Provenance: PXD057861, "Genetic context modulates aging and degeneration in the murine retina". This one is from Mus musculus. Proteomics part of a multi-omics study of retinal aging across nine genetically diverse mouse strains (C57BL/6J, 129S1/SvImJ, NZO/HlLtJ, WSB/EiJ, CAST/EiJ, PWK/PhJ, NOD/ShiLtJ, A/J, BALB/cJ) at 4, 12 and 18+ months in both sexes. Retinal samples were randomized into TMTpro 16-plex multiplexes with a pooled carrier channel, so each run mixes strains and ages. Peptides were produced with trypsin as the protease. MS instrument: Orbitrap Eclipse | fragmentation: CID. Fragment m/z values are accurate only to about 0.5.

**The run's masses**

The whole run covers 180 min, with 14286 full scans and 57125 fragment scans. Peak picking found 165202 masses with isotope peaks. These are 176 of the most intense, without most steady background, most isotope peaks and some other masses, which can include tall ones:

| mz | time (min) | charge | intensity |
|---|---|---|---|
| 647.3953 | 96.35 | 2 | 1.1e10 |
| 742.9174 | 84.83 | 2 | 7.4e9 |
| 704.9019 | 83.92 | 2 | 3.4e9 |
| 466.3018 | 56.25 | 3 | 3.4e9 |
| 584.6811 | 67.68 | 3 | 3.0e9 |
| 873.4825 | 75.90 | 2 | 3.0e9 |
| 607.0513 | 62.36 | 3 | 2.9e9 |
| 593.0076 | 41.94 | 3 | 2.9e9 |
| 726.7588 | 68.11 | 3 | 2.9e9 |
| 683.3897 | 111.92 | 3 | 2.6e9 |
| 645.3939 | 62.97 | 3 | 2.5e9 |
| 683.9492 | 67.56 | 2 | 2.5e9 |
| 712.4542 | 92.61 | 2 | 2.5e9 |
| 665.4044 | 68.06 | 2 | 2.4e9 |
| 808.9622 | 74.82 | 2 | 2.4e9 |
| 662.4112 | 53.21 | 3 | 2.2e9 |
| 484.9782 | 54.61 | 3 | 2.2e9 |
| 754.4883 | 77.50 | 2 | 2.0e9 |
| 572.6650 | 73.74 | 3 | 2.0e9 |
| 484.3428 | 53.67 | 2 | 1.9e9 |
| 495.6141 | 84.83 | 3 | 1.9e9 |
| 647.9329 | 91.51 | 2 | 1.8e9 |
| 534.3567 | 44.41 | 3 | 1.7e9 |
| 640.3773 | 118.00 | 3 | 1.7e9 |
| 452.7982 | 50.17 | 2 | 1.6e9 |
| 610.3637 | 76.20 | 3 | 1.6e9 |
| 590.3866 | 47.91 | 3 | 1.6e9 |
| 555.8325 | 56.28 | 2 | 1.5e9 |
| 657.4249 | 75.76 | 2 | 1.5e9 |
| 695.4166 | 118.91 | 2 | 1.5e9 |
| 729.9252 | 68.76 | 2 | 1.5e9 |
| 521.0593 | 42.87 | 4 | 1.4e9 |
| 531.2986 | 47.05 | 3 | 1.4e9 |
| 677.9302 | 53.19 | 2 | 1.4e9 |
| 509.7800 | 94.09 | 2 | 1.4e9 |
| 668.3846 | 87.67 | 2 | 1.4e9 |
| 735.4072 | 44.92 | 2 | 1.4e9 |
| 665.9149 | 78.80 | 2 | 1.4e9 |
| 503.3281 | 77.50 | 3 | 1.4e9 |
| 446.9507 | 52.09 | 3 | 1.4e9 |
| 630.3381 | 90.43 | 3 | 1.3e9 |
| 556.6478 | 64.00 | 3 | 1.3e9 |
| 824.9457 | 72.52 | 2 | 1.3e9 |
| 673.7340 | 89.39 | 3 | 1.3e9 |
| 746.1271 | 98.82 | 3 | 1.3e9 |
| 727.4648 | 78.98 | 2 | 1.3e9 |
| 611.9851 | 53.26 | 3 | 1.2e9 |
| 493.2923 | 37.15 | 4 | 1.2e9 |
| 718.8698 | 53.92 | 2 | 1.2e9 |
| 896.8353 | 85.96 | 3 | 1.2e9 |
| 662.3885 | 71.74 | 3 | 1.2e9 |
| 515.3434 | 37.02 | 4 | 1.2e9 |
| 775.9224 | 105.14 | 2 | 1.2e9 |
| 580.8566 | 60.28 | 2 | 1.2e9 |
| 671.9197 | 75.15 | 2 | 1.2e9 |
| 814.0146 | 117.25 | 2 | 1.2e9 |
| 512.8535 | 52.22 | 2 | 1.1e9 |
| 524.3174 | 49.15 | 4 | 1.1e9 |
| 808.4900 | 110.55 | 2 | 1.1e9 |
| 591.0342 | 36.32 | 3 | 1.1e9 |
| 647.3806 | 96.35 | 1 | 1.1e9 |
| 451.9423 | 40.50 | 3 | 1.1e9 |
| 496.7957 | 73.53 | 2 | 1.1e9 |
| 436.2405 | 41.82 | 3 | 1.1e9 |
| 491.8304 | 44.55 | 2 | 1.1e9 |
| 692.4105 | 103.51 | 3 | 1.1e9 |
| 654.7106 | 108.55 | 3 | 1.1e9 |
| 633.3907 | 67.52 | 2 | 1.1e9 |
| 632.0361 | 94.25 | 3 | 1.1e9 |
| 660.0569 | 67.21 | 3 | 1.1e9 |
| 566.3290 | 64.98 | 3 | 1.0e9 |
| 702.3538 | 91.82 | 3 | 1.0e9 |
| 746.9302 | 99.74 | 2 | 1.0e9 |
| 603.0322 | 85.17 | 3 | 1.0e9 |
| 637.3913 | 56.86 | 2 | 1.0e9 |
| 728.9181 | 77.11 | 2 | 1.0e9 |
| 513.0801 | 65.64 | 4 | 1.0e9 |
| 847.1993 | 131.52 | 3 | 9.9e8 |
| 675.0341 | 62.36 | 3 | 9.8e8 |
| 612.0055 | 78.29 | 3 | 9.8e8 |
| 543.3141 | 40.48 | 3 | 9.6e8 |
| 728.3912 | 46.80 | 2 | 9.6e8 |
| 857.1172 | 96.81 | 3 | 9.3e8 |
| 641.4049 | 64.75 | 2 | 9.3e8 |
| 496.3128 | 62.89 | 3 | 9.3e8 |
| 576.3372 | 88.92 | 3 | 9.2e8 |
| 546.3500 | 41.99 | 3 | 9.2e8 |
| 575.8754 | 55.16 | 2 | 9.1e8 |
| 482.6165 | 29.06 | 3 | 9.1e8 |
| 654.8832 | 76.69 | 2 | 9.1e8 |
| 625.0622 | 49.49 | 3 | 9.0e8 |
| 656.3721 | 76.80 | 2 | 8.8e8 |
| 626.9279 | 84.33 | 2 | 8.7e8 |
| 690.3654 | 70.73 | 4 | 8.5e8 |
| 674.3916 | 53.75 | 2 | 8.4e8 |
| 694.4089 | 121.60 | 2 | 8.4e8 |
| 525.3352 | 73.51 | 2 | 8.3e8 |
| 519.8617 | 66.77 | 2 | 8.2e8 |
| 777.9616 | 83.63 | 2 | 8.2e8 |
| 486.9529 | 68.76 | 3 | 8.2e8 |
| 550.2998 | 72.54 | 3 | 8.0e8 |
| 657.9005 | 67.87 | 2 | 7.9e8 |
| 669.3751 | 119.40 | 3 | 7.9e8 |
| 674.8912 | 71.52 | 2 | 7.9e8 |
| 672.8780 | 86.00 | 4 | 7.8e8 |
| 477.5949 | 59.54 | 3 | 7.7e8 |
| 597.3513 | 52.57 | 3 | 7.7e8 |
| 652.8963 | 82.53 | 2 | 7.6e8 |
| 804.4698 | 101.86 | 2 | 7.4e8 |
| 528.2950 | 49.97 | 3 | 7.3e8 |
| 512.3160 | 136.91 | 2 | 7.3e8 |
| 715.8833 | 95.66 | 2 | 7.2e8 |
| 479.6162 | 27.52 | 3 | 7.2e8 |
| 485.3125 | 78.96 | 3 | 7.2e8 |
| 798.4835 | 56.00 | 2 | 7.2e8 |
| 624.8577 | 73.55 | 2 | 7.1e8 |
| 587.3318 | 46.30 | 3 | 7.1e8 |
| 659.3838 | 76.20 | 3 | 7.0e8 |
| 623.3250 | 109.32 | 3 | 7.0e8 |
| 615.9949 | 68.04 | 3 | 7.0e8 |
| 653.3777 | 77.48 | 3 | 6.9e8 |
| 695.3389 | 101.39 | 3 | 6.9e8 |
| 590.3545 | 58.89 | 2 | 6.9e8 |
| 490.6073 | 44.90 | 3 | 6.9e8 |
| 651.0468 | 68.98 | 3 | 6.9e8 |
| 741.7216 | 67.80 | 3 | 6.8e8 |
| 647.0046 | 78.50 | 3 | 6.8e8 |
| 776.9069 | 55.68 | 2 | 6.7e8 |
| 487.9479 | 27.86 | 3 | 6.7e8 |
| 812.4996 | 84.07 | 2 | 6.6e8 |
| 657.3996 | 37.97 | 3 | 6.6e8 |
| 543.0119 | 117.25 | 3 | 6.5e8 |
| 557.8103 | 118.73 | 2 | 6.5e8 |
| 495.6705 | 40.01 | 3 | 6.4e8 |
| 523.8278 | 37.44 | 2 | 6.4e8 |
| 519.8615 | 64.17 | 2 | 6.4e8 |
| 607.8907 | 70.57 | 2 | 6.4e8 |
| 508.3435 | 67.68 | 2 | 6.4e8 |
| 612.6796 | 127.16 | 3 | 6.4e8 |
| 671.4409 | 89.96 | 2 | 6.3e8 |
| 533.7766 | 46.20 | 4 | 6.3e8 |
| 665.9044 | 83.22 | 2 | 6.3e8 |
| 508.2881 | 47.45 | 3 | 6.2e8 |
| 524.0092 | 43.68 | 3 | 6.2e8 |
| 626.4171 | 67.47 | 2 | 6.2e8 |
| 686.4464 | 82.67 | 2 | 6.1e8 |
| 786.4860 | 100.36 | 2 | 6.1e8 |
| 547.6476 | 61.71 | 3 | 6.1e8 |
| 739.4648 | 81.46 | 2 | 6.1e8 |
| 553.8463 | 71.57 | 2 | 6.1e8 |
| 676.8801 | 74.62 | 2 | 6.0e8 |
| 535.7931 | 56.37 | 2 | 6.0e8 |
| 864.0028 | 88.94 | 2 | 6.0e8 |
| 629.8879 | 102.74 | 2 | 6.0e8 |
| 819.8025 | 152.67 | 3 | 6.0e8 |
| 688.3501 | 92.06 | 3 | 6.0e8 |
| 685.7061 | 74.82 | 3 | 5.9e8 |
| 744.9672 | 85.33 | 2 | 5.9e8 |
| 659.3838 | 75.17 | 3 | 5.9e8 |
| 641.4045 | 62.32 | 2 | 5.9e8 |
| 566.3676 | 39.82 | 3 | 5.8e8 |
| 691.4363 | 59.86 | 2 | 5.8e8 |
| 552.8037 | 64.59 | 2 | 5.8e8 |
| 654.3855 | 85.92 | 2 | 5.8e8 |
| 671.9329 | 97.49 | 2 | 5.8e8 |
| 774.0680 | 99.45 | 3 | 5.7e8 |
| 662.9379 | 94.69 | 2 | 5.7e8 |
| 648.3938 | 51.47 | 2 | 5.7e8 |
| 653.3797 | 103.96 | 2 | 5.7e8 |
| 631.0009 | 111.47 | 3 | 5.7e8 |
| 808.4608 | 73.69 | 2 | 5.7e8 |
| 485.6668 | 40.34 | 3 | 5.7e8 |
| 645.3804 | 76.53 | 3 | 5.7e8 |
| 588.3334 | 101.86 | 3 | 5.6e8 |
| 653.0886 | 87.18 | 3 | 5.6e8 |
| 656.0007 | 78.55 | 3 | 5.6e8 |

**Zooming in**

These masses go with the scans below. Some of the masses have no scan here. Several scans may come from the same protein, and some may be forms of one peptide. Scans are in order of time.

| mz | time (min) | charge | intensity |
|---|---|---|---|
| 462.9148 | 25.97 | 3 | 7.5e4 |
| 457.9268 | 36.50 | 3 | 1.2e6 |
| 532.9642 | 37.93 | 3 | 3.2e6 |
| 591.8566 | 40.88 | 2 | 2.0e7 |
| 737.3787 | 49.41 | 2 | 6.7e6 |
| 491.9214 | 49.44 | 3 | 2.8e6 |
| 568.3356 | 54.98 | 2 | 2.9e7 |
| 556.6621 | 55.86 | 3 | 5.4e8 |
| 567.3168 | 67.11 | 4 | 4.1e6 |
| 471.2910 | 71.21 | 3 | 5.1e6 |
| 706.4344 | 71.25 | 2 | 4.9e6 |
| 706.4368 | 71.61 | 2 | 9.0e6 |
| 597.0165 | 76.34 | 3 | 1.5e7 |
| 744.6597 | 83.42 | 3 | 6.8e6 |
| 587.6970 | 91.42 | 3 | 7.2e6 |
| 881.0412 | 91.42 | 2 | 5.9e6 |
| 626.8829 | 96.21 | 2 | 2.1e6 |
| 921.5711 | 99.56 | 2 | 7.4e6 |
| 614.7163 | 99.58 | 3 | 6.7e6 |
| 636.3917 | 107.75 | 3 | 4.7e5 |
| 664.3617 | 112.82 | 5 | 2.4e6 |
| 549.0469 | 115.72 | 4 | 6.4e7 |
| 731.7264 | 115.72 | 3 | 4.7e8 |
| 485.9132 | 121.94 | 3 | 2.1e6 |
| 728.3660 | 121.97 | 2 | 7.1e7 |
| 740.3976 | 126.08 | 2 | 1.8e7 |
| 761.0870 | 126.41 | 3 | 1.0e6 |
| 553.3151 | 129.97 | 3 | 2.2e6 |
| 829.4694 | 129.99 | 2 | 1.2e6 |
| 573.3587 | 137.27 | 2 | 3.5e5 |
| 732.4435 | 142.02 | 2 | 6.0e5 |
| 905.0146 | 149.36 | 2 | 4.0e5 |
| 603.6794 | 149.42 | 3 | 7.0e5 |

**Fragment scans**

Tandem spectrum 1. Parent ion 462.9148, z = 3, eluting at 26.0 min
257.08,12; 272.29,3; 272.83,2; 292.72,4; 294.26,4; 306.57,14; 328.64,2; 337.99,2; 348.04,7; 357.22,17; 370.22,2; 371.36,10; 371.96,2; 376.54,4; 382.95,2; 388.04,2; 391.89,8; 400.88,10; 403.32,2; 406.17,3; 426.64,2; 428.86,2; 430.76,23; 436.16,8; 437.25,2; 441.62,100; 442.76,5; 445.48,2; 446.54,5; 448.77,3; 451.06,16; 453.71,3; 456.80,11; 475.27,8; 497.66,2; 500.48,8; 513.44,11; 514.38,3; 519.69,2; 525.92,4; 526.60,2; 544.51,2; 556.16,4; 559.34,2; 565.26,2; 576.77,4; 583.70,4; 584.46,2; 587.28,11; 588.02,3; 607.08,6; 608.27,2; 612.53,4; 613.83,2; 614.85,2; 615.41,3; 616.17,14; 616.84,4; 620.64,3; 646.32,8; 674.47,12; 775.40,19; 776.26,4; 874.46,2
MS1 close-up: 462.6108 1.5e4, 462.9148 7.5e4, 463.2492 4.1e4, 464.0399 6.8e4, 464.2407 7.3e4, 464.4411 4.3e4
Leading candidate: (+304.21)-AHVTSPEADR
Confidence: near certain, 98%
Other contenders: none
Protein: Nesprin-2 (Syne2, Q6ZWQ0)
Interpreted peaks: y5 (587.28), y6 (674.47), y7 (775.40), y8 (874.46), b2 (513.44), b2^2 (257.08), b3 (612.53), b3^2 (306.57), b4^2 (357.22), b5^2 (400.88), b2 isotope (514.38), y7 isotope (776.26)

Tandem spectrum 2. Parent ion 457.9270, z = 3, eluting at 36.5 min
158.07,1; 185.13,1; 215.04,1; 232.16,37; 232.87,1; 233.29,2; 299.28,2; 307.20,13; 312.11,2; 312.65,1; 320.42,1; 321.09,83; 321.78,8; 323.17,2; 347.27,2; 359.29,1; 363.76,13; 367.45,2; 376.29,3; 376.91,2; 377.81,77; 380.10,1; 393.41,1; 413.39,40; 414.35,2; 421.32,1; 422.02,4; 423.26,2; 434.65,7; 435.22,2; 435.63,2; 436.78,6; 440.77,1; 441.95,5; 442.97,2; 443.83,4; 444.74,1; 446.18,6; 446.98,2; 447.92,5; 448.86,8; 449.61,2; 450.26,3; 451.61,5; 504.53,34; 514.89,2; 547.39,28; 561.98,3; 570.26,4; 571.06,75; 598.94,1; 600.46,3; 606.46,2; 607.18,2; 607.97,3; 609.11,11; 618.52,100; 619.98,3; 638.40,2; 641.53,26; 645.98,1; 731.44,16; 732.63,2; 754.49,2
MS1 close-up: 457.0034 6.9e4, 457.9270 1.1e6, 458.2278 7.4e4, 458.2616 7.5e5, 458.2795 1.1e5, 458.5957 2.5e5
Leading candidate: (+304.21)-AQHIASIDGR
Confidence: near certain, 99%
Other contenders: none
Protein: Mitochondrial carrier homolog 2 (Mtch2, Q791V5)
Interpreted peaks: y2 (232.16), y5 (547.39), y6 (618.52), y7 (731.44), b1 (376.29), b3 (641.53), b3^2 (321.09), b4^2 (377.81), b5^2 (413.39), b8^2 (571.06), b2 or b7-18^2 (504.53), y7 isotope (732.63)

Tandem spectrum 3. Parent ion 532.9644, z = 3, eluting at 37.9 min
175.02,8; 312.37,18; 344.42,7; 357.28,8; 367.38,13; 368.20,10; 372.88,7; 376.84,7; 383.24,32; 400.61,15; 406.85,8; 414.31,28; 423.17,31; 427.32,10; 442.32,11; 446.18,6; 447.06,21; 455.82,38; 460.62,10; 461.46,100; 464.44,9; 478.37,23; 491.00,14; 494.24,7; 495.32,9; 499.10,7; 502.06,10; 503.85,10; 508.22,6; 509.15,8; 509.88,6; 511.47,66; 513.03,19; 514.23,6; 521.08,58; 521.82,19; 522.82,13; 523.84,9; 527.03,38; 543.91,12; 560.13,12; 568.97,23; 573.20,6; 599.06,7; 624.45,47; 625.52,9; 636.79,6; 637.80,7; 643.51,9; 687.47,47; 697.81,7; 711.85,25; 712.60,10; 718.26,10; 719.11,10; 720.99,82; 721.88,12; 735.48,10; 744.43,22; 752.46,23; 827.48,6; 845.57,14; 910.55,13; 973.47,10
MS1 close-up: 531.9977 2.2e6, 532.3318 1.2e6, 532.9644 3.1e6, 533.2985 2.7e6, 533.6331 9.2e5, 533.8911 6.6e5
Leading candidate: (+304.21)-GVPEGTQLQAHR
Confidence: near certain, 99%
Other contenders: none
Protein: Y-box-binding protein 3 (Ybx3, Q9JKB3)
Interpreted peaks: y1 (175.02), y2 (312.37), y3 (383.24), y4 (511.47), y5 (624.45), y6 (752.46), y6^2 (376.84), y7^2 (427.32), y8 (910.55), y8^2 (455.82), y10^2 (568.97), b2 (461.46), b4 (687.47), b5 (744.43), b6 (845.57), b6^2 (423.17), b7 (973.47), b8^2 (543.91), b10^2 (643.51), b11^2 (711.85), y4-17 (494.24), b6-18 (827.48), b6-18^2 (414.31), b7-18^2 (478.37), b9-18^2 (599.06), parent-18^3 (527.03), y5 isotope (625.52)

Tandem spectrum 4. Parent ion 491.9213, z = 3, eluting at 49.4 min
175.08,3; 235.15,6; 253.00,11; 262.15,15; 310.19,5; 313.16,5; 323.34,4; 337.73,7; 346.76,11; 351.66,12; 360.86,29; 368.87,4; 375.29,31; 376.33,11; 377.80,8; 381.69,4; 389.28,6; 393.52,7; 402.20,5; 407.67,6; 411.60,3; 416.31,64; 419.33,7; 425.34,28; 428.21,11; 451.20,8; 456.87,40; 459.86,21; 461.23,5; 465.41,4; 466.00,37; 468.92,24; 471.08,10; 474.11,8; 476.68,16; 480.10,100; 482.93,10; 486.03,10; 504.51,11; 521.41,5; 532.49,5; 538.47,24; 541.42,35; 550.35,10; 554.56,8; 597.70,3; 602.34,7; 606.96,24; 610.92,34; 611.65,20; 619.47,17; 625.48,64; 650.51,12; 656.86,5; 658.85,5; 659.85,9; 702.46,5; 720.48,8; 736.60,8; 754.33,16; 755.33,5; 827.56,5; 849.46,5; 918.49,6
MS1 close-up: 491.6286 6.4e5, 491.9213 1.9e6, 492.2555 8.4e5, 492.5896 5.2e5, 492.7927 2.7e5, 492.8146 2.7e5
Leading candidate: (+304.21)-AQDTESYLSR
Confidence: near certain, 99%
Other contenders: none
Protein: Isoform 2 of C-terminal-binding protein 2 (Ctbp2, P56546-2) (or a close relative)
Interpreted peaks: y1 (175.08), y2 (262.15), y3 (375.29), y4 (538.47), y5 (625.48), y6 (754.33), y6^2 (377.80), y7^2 (428.21), b2 (504.51), b2^2 (253.00), b3 (619.47), b4 (720.48), b5 (849.46), b5^2 (425.34), b6^2 (468.92), b8^2 (606.96), b9^2 (650.51), y4-17 (521.41), b3-17 (602.34), b4-18 (702.46), b5-18^2 (416.31), b6-18^2 (459.86), y6 isotope (755.33)

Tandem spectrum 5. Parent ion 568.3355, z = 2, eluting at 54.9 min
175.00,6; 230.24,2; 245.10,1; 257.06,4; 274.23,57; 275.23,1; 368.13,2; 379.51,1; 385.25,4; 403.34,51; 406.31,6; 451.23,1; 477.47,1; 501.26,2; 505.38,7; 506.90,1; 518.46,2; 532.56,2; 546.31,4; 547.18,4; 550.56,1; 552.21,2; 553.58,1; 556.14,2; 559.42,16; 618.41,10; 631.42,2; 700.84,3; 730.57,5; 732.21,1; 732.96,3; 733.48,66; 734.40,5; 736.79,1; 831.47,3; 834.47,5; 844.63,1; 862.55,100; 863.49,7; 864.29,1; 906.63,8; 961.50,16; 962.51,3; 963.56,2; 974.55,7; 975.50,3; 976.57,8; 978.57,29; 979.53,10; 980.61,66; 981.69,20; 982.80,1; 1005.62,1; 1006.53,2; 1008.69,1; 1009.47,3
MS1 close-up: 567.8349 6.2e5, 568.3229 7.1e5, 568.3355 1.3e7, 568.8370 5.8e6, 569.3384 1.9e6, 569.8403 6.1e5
Leading candidate: (+304.21)-TVIDEVR
Confidence: near certain, 99%
Other contenders: none
Protein: Tubulin alpha-1B chain (Tuba1b, P05213) (or a close relative)
Interpreted peaks: y2 (274.23), y3 (403.34), y5 (631.42), y6 (730.57), b1 (406.31), b2 (505.38), b3 (618.41), b4 (733.48), b5 (862.55), b6 (961.50), y3-18 (385.25), a5 (834.47), parent-18^2 (559.42), b4 isotope (734.40), b5 isotope (863.49), b6 isotope (962.51)

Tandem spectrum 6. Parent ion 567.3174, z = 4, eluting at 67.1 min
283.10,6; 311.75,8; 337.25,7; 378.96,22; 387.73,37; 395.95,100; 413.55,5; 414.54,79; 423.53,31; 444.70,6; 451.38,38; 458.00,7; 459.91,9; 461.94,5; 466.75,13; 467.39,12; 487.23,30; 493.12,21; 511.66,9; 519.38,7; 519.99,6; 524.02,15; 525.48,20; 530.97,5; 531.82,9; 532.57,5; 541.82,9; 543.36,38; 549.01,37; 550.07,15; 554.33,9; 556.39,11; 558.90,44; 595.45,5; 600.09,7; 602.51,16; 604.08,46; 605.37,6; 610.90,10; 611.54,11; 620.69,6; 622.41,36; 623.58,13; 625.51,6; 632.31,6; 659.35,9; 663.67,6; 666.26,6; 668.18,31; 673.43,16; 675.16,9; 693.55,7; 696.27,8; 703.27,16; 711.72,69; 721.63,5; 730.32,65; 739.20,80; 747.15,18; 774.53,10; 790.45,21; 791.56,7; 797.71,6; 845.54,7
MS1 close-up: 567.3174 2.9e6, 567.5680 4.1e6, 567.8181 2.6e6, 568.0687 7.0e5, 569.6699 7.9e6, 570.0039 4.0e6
Leading candidate: (+304.21)-ALLATASQC(+57.02)QQPAGNK(+304.21)
Confidence: near certain, 99%
Other contenders: none
Protein: Adenylyl cyclase-associated protein 1 (Cap1, P40124)
Interpreted peaks: y1 (451.38), y3 (622.41), y3^2 (311.75), y4 (693.55), y5 (790.45), y5^2 (395.95), y6^2 (459.91), y7^2 (524.02), y8^2 (604.08), y9^2 (668.18), y10^2 (711.72), y11^2 (747.15), b3 (602.51), b4 (673.43), b5 (774.53), b6 (845.54), b8^2 (530.97), b9^2 (610.90), b10^2 (675.16), b11^2 (739.20), y3-17 (605.37), y3 isotope (623.58), y5 isotope (791.56)

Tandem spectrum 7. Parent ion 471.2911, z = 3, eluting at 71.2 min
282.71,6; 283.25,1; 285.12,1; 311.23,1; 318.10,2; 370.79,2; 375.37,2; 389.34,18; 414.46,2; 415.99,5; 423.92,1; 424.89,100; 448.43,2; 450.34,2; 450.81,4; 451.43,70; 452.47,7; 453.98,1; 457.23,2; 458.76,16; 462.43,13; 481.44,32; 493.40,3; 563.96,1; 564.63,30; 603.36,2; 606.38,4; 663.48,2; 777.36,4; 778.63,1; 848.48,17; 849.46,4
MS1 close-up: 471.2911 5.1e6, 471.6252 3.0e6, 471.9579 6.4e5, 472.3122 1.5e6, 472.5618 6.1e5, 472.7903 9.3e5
Leading candidate: (+304.21)-GMLGNAIK(+304.21)
Confidence: near certain, 99%
Other contenders: none
Protein: Phospholipid hydroperoxide glutathione peroxidase GPX4 (Gpx4, O70325)
Interpreted peaks: y1 (451.43), y2 (564.63), y2^2 (282.71), b2 (493.40), b3 (606.38), b4 (663.48), b5 (777.36), b5^2 (389.34), b6 (848.48), b6^2 (424.89), b7^2 (481.44), b6-18^2 (415.99), y1 isotope (452.47), b6 isotope (849.46)

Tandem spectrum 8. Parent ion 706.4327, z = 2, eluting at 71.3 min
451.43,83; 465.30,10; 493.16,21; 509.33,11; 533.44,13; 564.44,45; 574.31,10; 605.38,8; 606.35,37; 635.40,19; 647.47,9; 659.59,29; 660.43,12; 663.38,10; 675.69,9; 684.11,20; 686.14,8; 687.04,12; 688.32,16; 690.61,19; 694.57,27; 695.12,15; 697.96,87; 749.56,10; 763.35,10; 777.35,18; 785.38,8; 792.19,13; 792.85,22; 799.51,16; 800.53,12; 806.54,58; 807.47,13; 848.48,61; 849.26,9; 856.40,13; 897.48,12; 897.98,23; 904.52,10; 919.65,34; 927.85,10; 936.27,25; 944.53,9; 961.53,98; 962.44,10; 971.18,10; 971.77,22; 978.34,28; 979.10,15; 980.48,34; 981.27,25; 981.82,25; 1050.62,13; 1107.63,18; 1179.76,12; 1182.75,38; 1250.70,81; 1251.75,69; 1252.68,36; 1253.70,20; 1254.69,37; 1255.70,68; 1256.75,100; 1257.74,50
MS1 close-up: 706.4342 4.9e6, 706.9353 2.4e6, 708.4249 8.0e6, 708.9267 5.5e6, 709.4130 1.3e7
The same neutral mass as scan 7, at another charge and at about the same time. Recurring here: scan 7's b3, b4, b6, y1 and y2.
Leading candidate: (+304.21)-GMLGNAIK(+304.21)
Confidence: near certain, 99%
Other contenders: none
Protein: Phospholipid hydroperoxide glutathione peroxidase GPX4 (Gpx4, O70325)
Interpreted peaks: y1 (451.43), y2 (564.44), y3 (635.40), y4 (749.56), y5 (806.54), y6 (919.65), y7 (1050.62), b3 (606.35), b4 (663.38), b6 (848.48), b7 (961.53), b7-17 (944.53), a2 (465.30), y5 isotope (807.47), b7 isotope (962.44)

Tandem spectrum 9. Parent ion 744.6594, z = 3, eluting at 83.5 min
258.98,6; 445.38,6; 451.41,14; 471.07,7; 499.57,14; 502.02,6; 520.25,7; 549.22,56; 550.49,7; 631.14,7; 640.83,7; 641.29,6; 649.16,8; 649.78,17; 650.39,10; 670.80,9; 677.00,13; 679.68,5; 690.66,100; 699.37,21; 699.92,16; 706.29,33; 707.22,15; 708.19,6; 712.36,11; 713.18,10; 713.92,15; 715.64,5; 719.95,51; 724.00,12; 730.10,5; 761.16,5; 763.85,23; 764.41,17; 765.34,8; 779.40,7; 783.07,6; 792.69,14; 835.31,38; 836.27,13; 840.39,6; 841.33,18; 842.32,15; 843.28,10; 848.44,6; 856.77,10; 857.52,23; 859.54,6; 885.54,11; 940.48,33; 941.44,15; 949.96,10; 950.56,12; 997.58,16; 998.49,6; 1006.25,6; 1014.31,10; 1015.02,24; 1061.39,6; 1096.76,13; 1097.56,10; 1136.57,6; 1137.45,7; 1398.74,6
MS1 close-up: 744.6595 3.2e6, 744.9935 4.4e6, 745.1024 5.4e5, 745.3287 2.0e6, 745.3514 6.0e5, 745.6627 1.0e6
Leading candidate: (+304.21)-DYEEVGVDSVEGEGEEEG
Confidence: near certain, 99%
Other contenders: none
Protein: Tubulin alpha-1B chain (Tuba1b, P05213) (or a close relative)
Interpreted peaks: y5 (520.25), y6 (649.16), y7 (706.29), y8 (835.31), y11 (1136.57), b3 (712.36), b4 (841.33), b5 (940.48), b6 (997.58), b9^2 (649.78), b10^2 (699.37), b11^2 (763.85), b12^2 (792.69), b13^2 (856.77), b14^2 (885.54), b15^2 (949.96), b16^2 (1014.31), b9-18^2 (640.83), b10-18^2 (690.66), y7 isotope (707.22), y8 isotope (836.27), b5 isotope (941.44), b6 isotope (998.49)

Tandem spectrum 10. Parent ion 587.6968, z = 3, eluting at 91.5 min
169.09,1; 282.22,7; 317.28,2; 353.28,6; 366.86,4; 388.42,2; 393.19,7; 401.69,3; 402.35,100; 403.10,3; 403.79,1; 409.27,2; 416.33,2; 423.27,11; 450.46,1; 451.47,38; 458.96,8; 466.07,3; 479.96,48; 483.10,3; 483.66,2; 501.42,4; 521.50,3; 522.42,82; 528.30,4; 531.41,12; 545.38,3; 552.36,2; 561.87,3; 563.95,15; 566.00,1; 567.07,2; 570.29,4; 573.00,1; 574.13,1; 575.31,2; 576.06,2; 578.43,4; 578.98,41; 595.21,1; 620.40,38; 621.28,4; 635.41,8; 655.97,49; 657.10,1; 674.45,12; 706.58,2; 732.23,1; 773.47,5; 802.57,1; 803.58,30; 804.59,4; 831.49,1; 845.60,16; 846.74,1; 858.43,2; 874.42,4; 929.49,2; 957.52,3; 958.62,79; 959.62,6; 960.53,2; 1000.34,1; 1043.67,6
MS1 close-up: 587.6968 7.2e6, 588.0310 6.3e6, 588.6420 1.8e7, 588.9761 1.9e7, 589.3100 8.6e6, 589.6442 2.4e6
Leading candidate: (+304.21)-SQDPIIPALAK(+304.21)
Confidence: near certain, 99%
Other contenders: none
Protein: Microtubule-associated protein 6 (Map6, Q7TSJ2)
Interpreted peaks: y1 (451.47), y2 (522.42), y5 (803.58), y5^2 (402.35), y6^2 (458.96), b5 (845.60), b5^2 (423.27), b6 (958.62), b6^2 (479.96), b7^2 (528.30), b9^2 (620.40), b10^2 (655.97), y8^2 or b8^2 (563.95), b3 or y3 (635.41), y5 isotope (804.59), b5 isotope (846.74), b6 isotope (959.62)

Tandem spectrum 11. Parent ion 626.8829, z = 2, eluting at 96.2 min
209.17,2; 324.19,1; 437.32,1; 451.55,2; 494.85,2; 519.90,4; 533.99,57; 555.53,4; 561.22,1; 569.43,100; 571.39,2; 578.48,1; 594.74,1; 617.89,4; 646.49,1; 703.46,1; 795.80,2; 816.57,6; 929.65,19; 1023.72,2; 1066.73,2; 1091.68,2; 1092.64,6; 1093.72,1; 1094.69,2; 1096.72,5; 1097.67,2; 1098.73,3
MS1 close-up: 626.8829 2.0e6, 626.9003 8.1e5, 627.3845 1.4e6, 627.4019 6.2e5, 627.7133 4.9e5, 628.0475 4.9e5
Leading candidate: (+304.21)-LVEGILHAP
Confidence: near certain, 99%
Other contenders: none
Protein: TAR DNA-binding protein 43 (Tardbp, Q921F2)
Interpreted peaks: y3 (324.19), b3 (646.49), b4 (703.46), b5 (816.57), b6 (929.65), b7 (1066.73), b7^2 (533.99), b8^2 (569.43), parent-18^2 (617.89)

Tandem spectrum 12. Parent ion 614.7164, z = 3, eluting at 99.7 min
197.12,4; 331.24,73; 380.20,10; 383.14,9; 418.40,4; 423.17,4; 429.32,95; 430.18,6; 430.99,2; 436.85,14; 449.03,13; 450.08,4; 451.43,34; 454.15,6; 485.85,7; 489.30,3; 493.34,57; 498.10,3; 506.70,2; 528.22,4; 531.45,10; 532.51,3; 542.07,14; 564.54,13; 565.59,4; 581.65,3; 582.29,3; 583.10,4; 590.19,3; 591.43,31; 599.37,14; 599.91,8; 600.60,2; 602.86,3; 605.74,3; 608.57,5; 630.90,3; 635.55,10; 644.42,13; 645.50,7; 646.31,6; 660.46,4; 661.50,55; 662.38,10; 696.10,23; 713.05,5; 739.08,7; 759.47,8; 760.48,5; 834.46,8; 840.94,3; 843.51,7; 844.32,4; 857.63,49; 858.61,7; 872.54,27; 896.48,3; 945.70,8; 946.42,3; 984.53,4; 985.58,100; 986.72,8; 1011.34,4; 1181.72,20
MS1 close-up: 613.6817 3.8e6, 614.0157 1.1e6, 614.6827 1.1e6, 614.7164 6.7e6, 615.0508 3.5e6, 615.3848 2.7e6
Leading candidate: (+304.21)-NQDPIIPVPLK(+304.21)
Confidence: near certain, 99%
Other contenders: none
Protein: Microtubule-associated protein 6 (Map6, Q7TSJ2)
Interpreted peaks: y1 (451.43), y2 (564.54), y3 (661.50), y3^2 (331.24), y5 (857.63), y5^2 (429.32), y6^2 (485.85), b4 (759.47), b4^2 (380.20), b5 (872.54), b5^2 (436.85), b6 (985.58), b6^2 (493.34), b7^2 (542.07), b8 (1181.72), b3-18 (644.42), b9-18^2 (630.90), y2 isotope (565.59), b3-18 isotope (645.50), y5 isotope (858.61), b6 isotope (986.72)

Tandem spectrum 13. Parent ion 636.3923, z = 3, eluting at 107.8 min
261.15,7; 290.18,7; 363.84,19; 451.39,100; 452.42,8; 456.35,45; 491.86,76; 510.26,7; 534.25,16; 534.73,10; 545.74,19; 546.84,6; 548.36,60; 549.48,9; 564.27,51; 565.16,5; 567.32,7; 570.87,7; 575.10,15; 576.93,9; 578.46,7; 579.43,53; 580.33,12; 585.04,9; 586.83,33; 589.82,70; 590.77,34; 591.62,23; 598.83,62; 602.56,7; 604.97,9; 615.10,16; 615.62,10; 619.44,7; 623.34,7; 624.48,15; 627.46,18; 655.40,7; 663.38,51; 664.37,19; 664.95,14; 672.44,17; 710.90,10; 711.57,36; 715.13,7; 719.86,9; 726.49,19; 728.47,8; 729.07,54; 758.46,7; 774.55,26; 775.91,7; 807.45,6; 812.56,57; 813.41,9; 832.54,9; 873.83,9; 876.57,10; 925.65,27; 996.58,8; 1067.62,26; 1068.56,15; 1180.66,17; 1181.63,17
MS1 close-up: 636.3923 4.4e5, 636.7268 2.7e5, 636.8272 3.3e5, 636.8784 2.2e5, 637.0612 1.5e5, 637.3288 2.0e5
Leading candidate: (+304.21)-INIEHALTFLK(+304.21)
Confidence: near certain, 99%
Other contenders: none
Protein: Nesprin-2 (Syne2, Q6ZWQ0)
Interpreted peaks: y1 (451.39), y2 (564.27), y3 (711.57), y4 (812.56), y5 (925.65), y6 (996.58), y7^2 (567.32), b4 (774.55), b5^2 (456.35), b6^2 (491.86), b7^2 (548.36), b8^2 (598.83), b9^2 (672.44), b10^2 (729.07), b3-18 (627.46), y1 isotope (452.42), y2 isotope (565.16), y4 isotope (813.41)

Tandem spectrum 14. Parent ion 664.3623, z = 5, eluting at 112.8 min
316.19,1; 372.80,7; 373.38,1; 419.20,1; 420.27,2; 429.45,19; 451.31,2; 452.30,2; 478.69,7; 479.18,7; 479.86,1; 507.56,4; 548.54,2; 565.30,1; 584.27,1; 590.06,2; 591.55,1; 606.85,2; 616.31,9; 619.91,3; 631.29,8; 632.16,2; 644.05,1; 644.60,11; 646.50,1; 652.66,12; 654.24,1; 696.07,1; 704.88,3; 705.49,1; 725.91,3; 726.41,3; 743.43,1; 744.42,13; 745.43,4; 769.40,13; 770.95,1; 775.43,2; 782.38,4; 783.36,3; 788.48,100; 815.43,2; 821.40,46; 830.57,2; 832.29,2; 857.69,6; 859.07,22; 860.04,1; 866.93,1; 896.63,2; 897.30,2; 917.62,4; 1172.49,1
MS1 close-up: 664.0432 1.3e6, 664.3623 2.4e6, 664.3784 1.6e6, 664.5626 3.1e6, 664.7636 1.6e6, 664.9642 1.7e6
Leading candidate: (+304.21)-NPDILVGENDLTALSYLHEPAVLHNLR
Confidence: very likely, 90%
Other contenders: none
Protein: Unconventional myosin-Va (Myo5a, Q99104)
Interpreted peaks: y5 (652.66), y16^2 (917.62), y20^3 (769.40), y21^3 (788.48), y22^3 (821.40), y23^3 (859.07), y24^3 (896.63), b3 (631.29), b4 (744.42), b5 (857.69), b5^2 (429.45), b3 isotope (632.16), b4 isotope (745.43)

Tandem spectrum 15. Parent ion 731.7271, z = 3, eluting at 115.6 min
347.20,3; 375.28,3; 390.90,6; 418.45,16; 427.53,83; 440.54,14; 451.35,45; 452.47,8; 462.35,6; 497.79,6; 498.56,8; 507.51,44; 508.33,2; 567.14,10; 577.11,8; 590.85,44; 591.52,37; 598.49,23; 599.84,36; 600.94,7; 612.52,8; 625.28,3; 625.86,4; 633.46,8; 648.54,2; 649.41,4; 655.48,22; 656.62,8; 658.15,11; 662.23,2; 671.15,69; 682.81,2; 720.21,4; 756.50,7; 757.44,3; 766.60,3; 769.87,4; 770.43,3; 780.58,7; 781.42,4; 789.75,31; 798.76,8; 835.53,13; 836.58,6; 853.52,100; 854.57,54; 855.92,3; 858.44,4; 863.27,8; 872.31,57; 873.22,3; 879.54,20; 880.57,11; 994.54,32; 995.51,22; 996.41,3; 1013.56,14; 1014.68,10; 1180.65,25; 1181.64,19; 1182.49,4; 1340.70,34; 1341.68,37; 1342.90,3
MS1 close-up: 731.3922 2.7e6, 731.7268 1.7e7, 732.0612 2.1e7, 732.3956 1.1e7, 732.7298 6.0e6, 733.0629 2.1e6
Leading candidate: (+304.21)-SIQFVDWC(+57.02)PTGFK(+304.21)
Confidence: near certain, 99%
Other contenders: none
Protein: Tubulin alpha-1B chain (Tuba1b, P05213) (or a close relative)
Interpreted peaks: y1 (451.35), y2 (598.49), y3 (655.48), y4 (756.50), y5 (853.52), y5^2 (427.53), y6 (1013.56), y6^2 (507.51), y8^2 (658.15), b3 (633.46), b4 (780.58), b5 (879.54), b5^2 (440.54), b6 (994.54), b6^2 (497.79), b7 (1180.65), b7^2 (590.85), b8 (1340.70), b8^2 (671.15), b10^2 (769.87), b11^2 (798.76), b12^2 (872.31), y5-18 (835.53), y1 isotope (452.47), y3 isotope (656.62), y4 isotope (757.44), b4 isotope (781.42), y5-18 isotope (836.58), y5 isotope (854.57), b5 isotope (880.57), b6 isotope (995.51), y6 isotope (1014.68), b7 isotope (1181.64)

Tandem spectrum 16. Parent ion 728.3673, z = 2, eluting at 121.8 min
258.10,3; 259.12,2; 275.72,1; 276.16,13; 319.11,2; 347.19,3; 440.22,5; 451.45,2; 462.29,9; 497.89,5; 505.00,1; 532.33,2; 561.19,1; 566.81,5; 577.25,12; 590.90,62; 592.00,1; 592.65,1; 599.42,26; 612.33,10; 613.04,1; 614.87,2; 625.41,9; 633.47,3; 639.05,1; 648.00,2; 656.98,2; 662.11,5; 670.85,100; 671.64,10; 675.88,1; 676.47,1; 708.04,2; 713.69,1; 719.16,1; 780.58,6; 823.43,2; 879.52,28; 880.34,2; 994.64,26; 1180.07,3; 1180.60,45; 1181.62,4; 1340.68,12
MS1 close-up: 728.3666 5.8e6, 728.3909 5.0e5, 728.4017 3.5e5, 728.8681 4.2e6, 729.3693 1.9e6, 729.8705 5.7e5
Against scan 15, this peptide measures about 737.44 Da lighter. The peaks in common include scan 15's b3, b4, b5, b6, b7 and b8. Moved by the same mass: scan 15's y6 to 276.16 (y2 here).
Leading candidate: (+304.21)-SIQFVDWC(+57.02)P
Confidence: near certain, 99%
Other contenders: none
Protein: Tubulin alpha-1B chain (Tuba1b, P05213) (or a close relative)
Interpreted peaks: y2 (276.16), y3 (462.29), y4 (577.25), b3 (633.47), b4 (780.58), b5 (879.52), b6 (994.64), b7 (1180.60), b8 (1340.68), y2-18 (258.10), b5 isotope (880.34), b7 isotope (1181.62)

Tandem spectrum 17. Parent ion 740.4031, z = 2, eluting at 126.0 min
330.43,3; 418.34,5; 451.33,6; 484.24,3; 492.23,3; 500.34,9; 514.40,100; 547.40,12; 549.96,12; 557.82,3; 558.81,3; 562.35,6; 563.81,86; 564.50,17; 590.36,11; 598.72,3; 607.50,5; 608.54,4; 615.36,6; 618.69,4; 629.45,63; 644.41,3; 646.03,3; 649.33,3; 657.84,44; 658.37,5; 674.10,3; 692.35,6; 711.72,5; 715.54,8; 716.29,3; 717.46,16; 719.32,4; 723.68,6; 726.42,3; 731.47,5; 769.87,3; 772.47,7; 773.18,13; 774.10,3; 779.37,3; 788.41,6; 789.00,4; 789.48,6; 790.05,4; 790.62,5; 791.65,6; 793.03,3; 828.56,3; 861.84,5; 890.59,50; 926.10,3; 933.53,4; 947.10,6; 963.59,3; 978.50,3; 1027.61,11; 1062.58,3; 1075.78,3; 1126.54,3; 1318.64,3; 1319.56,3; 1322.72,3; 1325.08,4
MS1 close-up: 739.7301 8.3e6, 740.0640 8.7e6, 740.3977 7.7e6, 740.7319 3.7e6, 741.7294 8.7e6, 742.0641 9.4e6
Leading candidate: (+304.21)-IEPVFHVMGF
Confidence: near certain, 99%
Other contenders: none
Protein: BOS complex subunit NOMO1 (Nomo1, Q6GQT9)
Interpreted peaks: y5 (590.36), y8 (933.53), y9 (1062.58), b1 (418.34), b2 (547.40), b3 (644.41), b5 (890.59), b6 (1027.61), b6^2 (514.40), b7^2 (563.81), b8^2 (629.45), b9^2 (657.84), a4 (715.54)

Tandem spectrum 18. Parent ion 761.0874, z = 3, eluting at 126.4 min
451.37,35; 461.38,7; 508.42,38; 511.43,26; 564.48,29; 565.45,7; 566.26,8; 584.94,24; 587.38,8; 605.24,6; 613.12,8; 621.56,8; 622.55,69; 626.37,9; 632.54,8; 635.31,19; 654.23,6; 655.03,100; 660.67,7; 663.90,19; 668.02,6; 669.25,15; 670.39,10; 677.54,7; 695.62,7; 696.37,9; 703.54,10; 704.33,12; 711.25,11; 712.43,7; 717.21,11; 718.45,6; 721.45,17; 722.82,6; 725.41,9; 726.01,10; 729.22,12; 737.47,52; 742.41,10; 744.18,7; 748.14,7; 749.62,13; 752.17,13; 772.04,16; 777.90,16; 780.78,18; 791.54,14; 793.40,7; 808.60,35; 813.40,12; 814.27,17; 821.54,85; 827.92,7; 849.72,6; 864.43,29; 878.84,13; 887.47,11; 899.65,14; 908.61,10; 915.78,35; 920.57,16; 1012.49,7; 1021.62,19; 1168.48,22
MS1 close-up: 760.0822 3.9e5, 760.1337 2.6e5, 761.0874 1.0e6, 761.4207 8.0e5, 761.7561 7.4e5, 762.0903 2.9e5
Leading candidate: (+304.21)-GGDINFLFTGFSVNGK(+304.21)
Confidence: near certain, 99%
Other contenders: none
Protein: BOS complex subunit NOMO1 (Nomo1, Q6GQT9)
Interpreted peaks: y1 (451.37), y2 (508.42), y3 (622.55), y4 (721.45), y5 (808.60), y7 (1012.49), b6 (908.61), b7 (1021.62), b8^2 (584.94), b9^2 (635.31), b10^2 (663.90), b11^2 (737.47), b14^2 (887.47), b15^2 (915.78), y5-17 (791.54), b9-18^2 (626.37), b10-18^2 (655.03), b12-18^2 (772.04), b13-18^2 (821.54)

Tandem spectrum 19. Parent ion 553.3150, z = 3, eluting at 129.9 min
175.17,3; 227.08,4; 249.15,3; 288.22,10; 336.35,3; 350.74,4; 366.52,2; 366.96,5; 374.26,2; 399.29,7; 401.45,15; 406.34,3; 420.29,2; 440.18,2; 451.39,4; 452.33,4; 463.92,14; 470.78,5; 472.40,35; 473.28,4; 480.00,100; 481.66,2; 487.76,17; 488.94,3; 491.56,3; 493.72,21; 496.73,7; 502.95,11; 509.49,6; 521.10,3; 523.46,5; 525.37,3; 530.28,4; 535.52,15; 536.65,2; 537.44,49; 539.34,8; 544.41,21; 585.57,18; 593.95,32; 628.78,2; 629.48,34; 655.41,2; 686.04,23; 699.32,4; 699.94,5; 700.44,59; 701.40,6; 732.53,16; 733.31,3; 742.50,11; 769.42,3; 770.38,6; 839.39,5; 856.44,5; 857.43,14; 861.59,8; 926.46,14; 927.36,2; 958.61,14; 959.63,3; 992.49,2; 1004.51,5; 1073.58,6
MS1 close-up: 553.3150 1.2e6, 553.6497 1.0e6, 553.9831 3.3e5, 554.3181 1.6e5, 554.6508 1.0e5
Leading candidate: (+304.21)-TMYPEFLALLR
Confidence: near certain, 99%
Other contenders: none
Protein: Isoform 2 of C-terminal-binding protein 2 (Ctbp2, P56546-2)
Interpreted peaks: y1 (175.17), y2 (288.22), y3 (401.45), y4 (472.40), y5 (585.57), y6 (732.53), y6^2 (366.96), y7 (861.59), y8 (958.61), y8^2 (480.00), b1 (406.34), b3 (700.44), b5 (926.46), b5^2 (463.92), b6 (1073.58), b7^2 (593.95), b8^2 (629.48), b9^2 (686.04), b10^2 (742.50), b6^2 or b2 (537.44), y4 isotope (473.28), b3 isotope (701.40), b5 isotope (927.36), y8 isotope (959.63)

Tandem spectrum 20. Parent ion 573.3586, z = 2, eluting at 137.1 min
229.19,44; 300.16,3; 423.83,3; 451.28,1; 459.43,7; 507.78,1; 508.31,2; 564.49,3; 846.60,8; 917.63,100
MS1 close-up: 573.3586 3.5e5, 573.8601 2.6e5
Leading candidate: (+304.21)-LSDLLAPI
Confidence: very likely, 85%
Other contenders: none
Protein: Adenylyl cyclase-associated protein 1 (Cap1, P40124)
Interpreted peaks: y2 (229.19), y3 (300.16), b5 (846.60), b6 (917.63), y5-18 (508.31), parent-18^2 (564.49)

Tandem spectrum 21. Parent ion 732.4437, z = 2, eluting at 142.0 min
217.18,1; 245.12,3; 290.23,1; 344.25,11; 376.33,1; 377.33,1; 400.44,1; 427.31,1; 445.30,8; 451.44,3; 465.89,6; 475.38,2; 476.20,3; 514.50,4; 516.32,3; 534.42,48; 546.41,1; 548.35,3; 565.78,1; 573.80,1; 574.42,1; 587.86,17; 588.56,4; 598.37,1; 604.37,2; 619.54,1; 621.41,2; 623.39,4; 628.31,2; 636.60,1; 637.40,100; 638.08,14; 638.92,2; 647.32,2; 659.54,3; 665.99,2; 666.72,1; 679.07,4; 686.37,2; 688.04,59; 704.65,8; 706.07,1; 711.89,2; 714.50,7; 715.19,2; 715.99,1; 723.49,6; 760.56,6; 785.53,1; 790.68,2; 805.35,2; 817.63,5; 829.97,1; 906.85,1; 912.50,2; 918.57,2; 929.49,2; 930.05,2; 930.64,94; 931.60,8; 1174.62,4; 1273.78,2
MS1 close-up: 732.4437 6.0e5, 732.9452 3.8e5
Leading candidate: (+304.21)-VAALTGLPFVTA
Confidence: near certain, 99%
Other contenders: none
Protein: Fumarate hydratase, mitochondrial (Fh, P97807)
Interpreted peaks: y3 (290.23), y5 (534.42), b2 (475.38), b4 (659.54), b5 (760.56), b6 (817.63), b7 (930.64), b10 (1273.78), y5-18 (516.32), parent-18^2 (723.49), b7 isotope (931.60)

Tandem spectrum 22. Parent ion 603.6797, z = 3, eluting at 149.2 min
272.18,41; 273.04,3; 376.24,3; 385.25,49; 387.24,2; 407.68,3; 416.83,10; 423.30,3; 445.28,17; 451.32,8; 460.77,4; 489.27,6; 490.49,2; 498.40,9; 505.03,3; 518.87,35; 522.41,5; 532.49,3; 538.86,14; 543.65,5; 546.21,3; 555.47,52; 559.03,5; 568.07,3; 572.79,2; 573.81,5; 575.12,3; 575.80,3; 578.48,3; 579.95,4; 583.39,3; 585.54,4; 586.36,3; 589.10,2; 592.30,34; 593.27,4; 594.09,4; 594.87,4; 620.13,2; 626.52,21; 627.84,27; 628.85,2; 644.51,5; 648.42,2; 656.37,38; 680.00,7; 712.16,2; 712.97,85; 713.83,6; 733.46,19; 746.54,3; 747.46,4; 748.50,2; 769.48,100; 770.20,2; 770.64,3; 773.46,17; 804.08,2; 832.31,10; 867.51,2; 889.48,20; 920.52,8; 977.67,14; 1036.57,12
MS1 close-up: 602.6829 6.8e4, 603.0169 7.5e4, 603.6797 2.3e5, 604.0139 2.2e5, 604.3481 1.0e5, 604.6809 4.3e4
Leading candidate: (+304.21)-EEGIVGFFAGLIPR
Confidence: near certain, 99%
Other contenders: none
Protein: Mitochondrial carrier homolog 2 (Mtch2, Q791V5)
Interpreted peaks: y2 (272.18), y3 (385.25), y4 (498.40), y5 (555.47), y6 (626.52), y7 (773.46), y7^2 (387.24), y8 (920.52), y8^2 (460.77), y9 (977.67), y9^2 (489.27), y10^2 (538.86), b4 (733.46), b5^2 (416.83), b6 (889.48), b6^2 (445.28), b7 (1036.57), b7^2 (518.87), b9^2 (627.84), b10^2 (656.37), b11^2 (712.97), b12^2 (769.48), a3 or b8^2 (592.30)

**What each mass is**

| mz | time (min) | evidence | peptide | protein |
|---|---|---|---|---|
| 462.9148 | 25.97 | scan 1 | (+304.21)-AHVTSPEADR | Syne2 |
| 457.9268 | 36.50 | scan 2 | (+304.21)-AQHIASIDGR | Mtch2 |
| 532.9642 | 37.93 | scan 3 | (+304.21)-GVPEGTQLQAHR | Ybx3 |
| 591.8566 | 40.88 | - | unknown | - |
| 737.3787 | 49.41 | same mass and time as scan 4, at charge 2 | (+304.21)-AQDTESYLSR | Ctbp2 (or a close relative) |
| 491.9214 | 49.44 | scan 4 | (+304.21)-AQDTESYLSR | Ctbp2 (or a close relative) |
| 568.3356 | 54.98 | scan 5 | (+304.21)-TVIDEVR | Tuba1b (or a close relative) |
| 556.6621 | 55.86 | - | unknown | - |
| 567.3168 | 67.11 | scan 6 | (+304.21)-ALLATASQC(+57.02)QQPAGNK(+304.21) | Cap1 |
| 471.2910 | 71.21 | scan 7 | (+304.21)-GMLGNAIK(+304.21) | Gpx4 |
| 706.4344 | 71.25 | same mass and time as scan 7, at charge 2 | (+304.21)-GMLGNAIK(+304.21) | Gpx4 |
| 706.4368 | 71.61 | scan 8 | (+304.21)-GMLGNAIK(+304.21) | Gpx4 |
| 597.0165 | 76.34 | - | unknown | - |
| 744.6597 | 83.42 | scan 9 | (+304.21)-DYEEVGVDSVEGEGEEEG | Tuba1b (or a close relative) |
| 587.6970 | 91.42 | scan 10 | (+304.21)-SQDPIIPALAK(+304.21) | Map6 |
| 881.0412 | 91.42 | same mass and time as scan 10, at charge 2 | (+304.21)-SQDPIIPALAK(+304.21) | Map6 |
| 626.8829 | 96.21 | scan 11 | (+304.21)-LVEGILHAP | Tardbp |
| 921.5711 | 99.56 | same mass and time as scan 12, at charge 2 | (+304.21)-NQDPIIPVPLK(+304.21) | Map6 |
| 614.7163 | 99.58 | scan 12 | (+304.21)-NQDPIIPVPLK(+304.21) | Map6 |
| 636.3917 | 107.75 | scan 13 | (+304.21)-INIEHALTFLK(+304.21) | Syne2 |
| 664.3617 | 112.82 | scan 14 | (+304.21)-NPDILVGENDLTALSYLHEPAVLHNLR | Myo5a |
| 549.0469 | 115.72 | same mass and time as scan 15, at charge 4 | (+304.21)-SIQFVDWC(+57.02)PTGFK(+304.21) | Tuba1b (or a close relative) |
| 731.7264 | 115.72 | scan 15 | (+304.21)-SIQFVDWC(+57.02)PTGFK(+304.21) | Tuba1b (or a close relative) |
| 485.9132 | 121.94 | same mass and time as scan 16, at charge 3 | (+304.21)-SIQFVDWC(+57.02)P | Tuba1b (or a close relative) |
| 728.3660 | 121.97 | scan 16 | (+304.21)-SIQFVDWC(+57.02)P | Tuba1b (or a close relative) |
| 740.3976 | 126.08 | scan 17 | (+304.21)-IEPVFHVMGF | Nomo1 |
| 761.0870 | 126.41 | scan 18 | (+304.21)-GGDINFLFTGFSVNGK(+304.21) | Nomo1 |
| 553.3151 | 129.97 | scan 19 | (+304.21)-TMYPEFLALLR | Ctbp2 |
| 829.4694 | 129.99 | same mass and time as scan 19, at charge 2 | (+304.21)-TMYPEFLALLR | Ctbp2 |
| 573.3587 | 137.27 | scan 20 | (+304.21)-LSDLLAPI | Cap1 |
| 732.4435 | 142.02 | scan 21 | (+304.21)-VAALTGLPFVTA | Fh |
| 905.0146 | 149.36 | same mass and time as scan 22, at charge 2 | (+304.21)-EEGIVGFFAGLIPR | Mtch2 |
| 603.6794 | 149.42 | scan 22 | (+304.21)-EEGIVGFFAGLIPR | Mtch2 |

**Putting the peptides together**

- Scans 1 and 13: 2 peptides of Nesprin-2 (Syne2, Q6ZWQ0). These scans cover residues 92-102 and 6672-6681 of its 6874 residues.
- Scans 2 and 22: 2 peptides of Mitochondrial carrier homolog 2 (Mtch2, Q791V5). These scans cover residues 58-67 and 172-185 of its 303 residues.
- Scans 4 and 19: 2 peptides of Isoform 2 of C-terminal-binding protein 2 (Ctbp2, P56546-2). These scans cover residues 55-64 and 282-292 of its 988 residues. 1 of the peptides could also come from a close relative.
- Scans 5, 9, 15 and 16: 4 peptides of Tubulin alpha-1B chain (Tuba1b, P05213). These scans cover residues 73-79, 340-352 and 431-448 of its 451 residues. Each could also come from a close relative.
- Scans 6 and 20: 2 peptides of Adenylyl cyclase-associated protein 1 (Cap1, P40124). These scans cover residues 84-107 of its 474 residues.
- Scans 10 and 12: 2 peptides of Microtubule-associated protein 6 (Map6, Q7TSJ2). These scans cover residues 808-818 and 841-851 of its 906 residues.
- Scans 17 and 18: 2 peptides of BOS complex subunit NOMO1 (Nomo1, Q6GQT9). These scans cover residues 111-126 and 312-321 of its 1214 residues.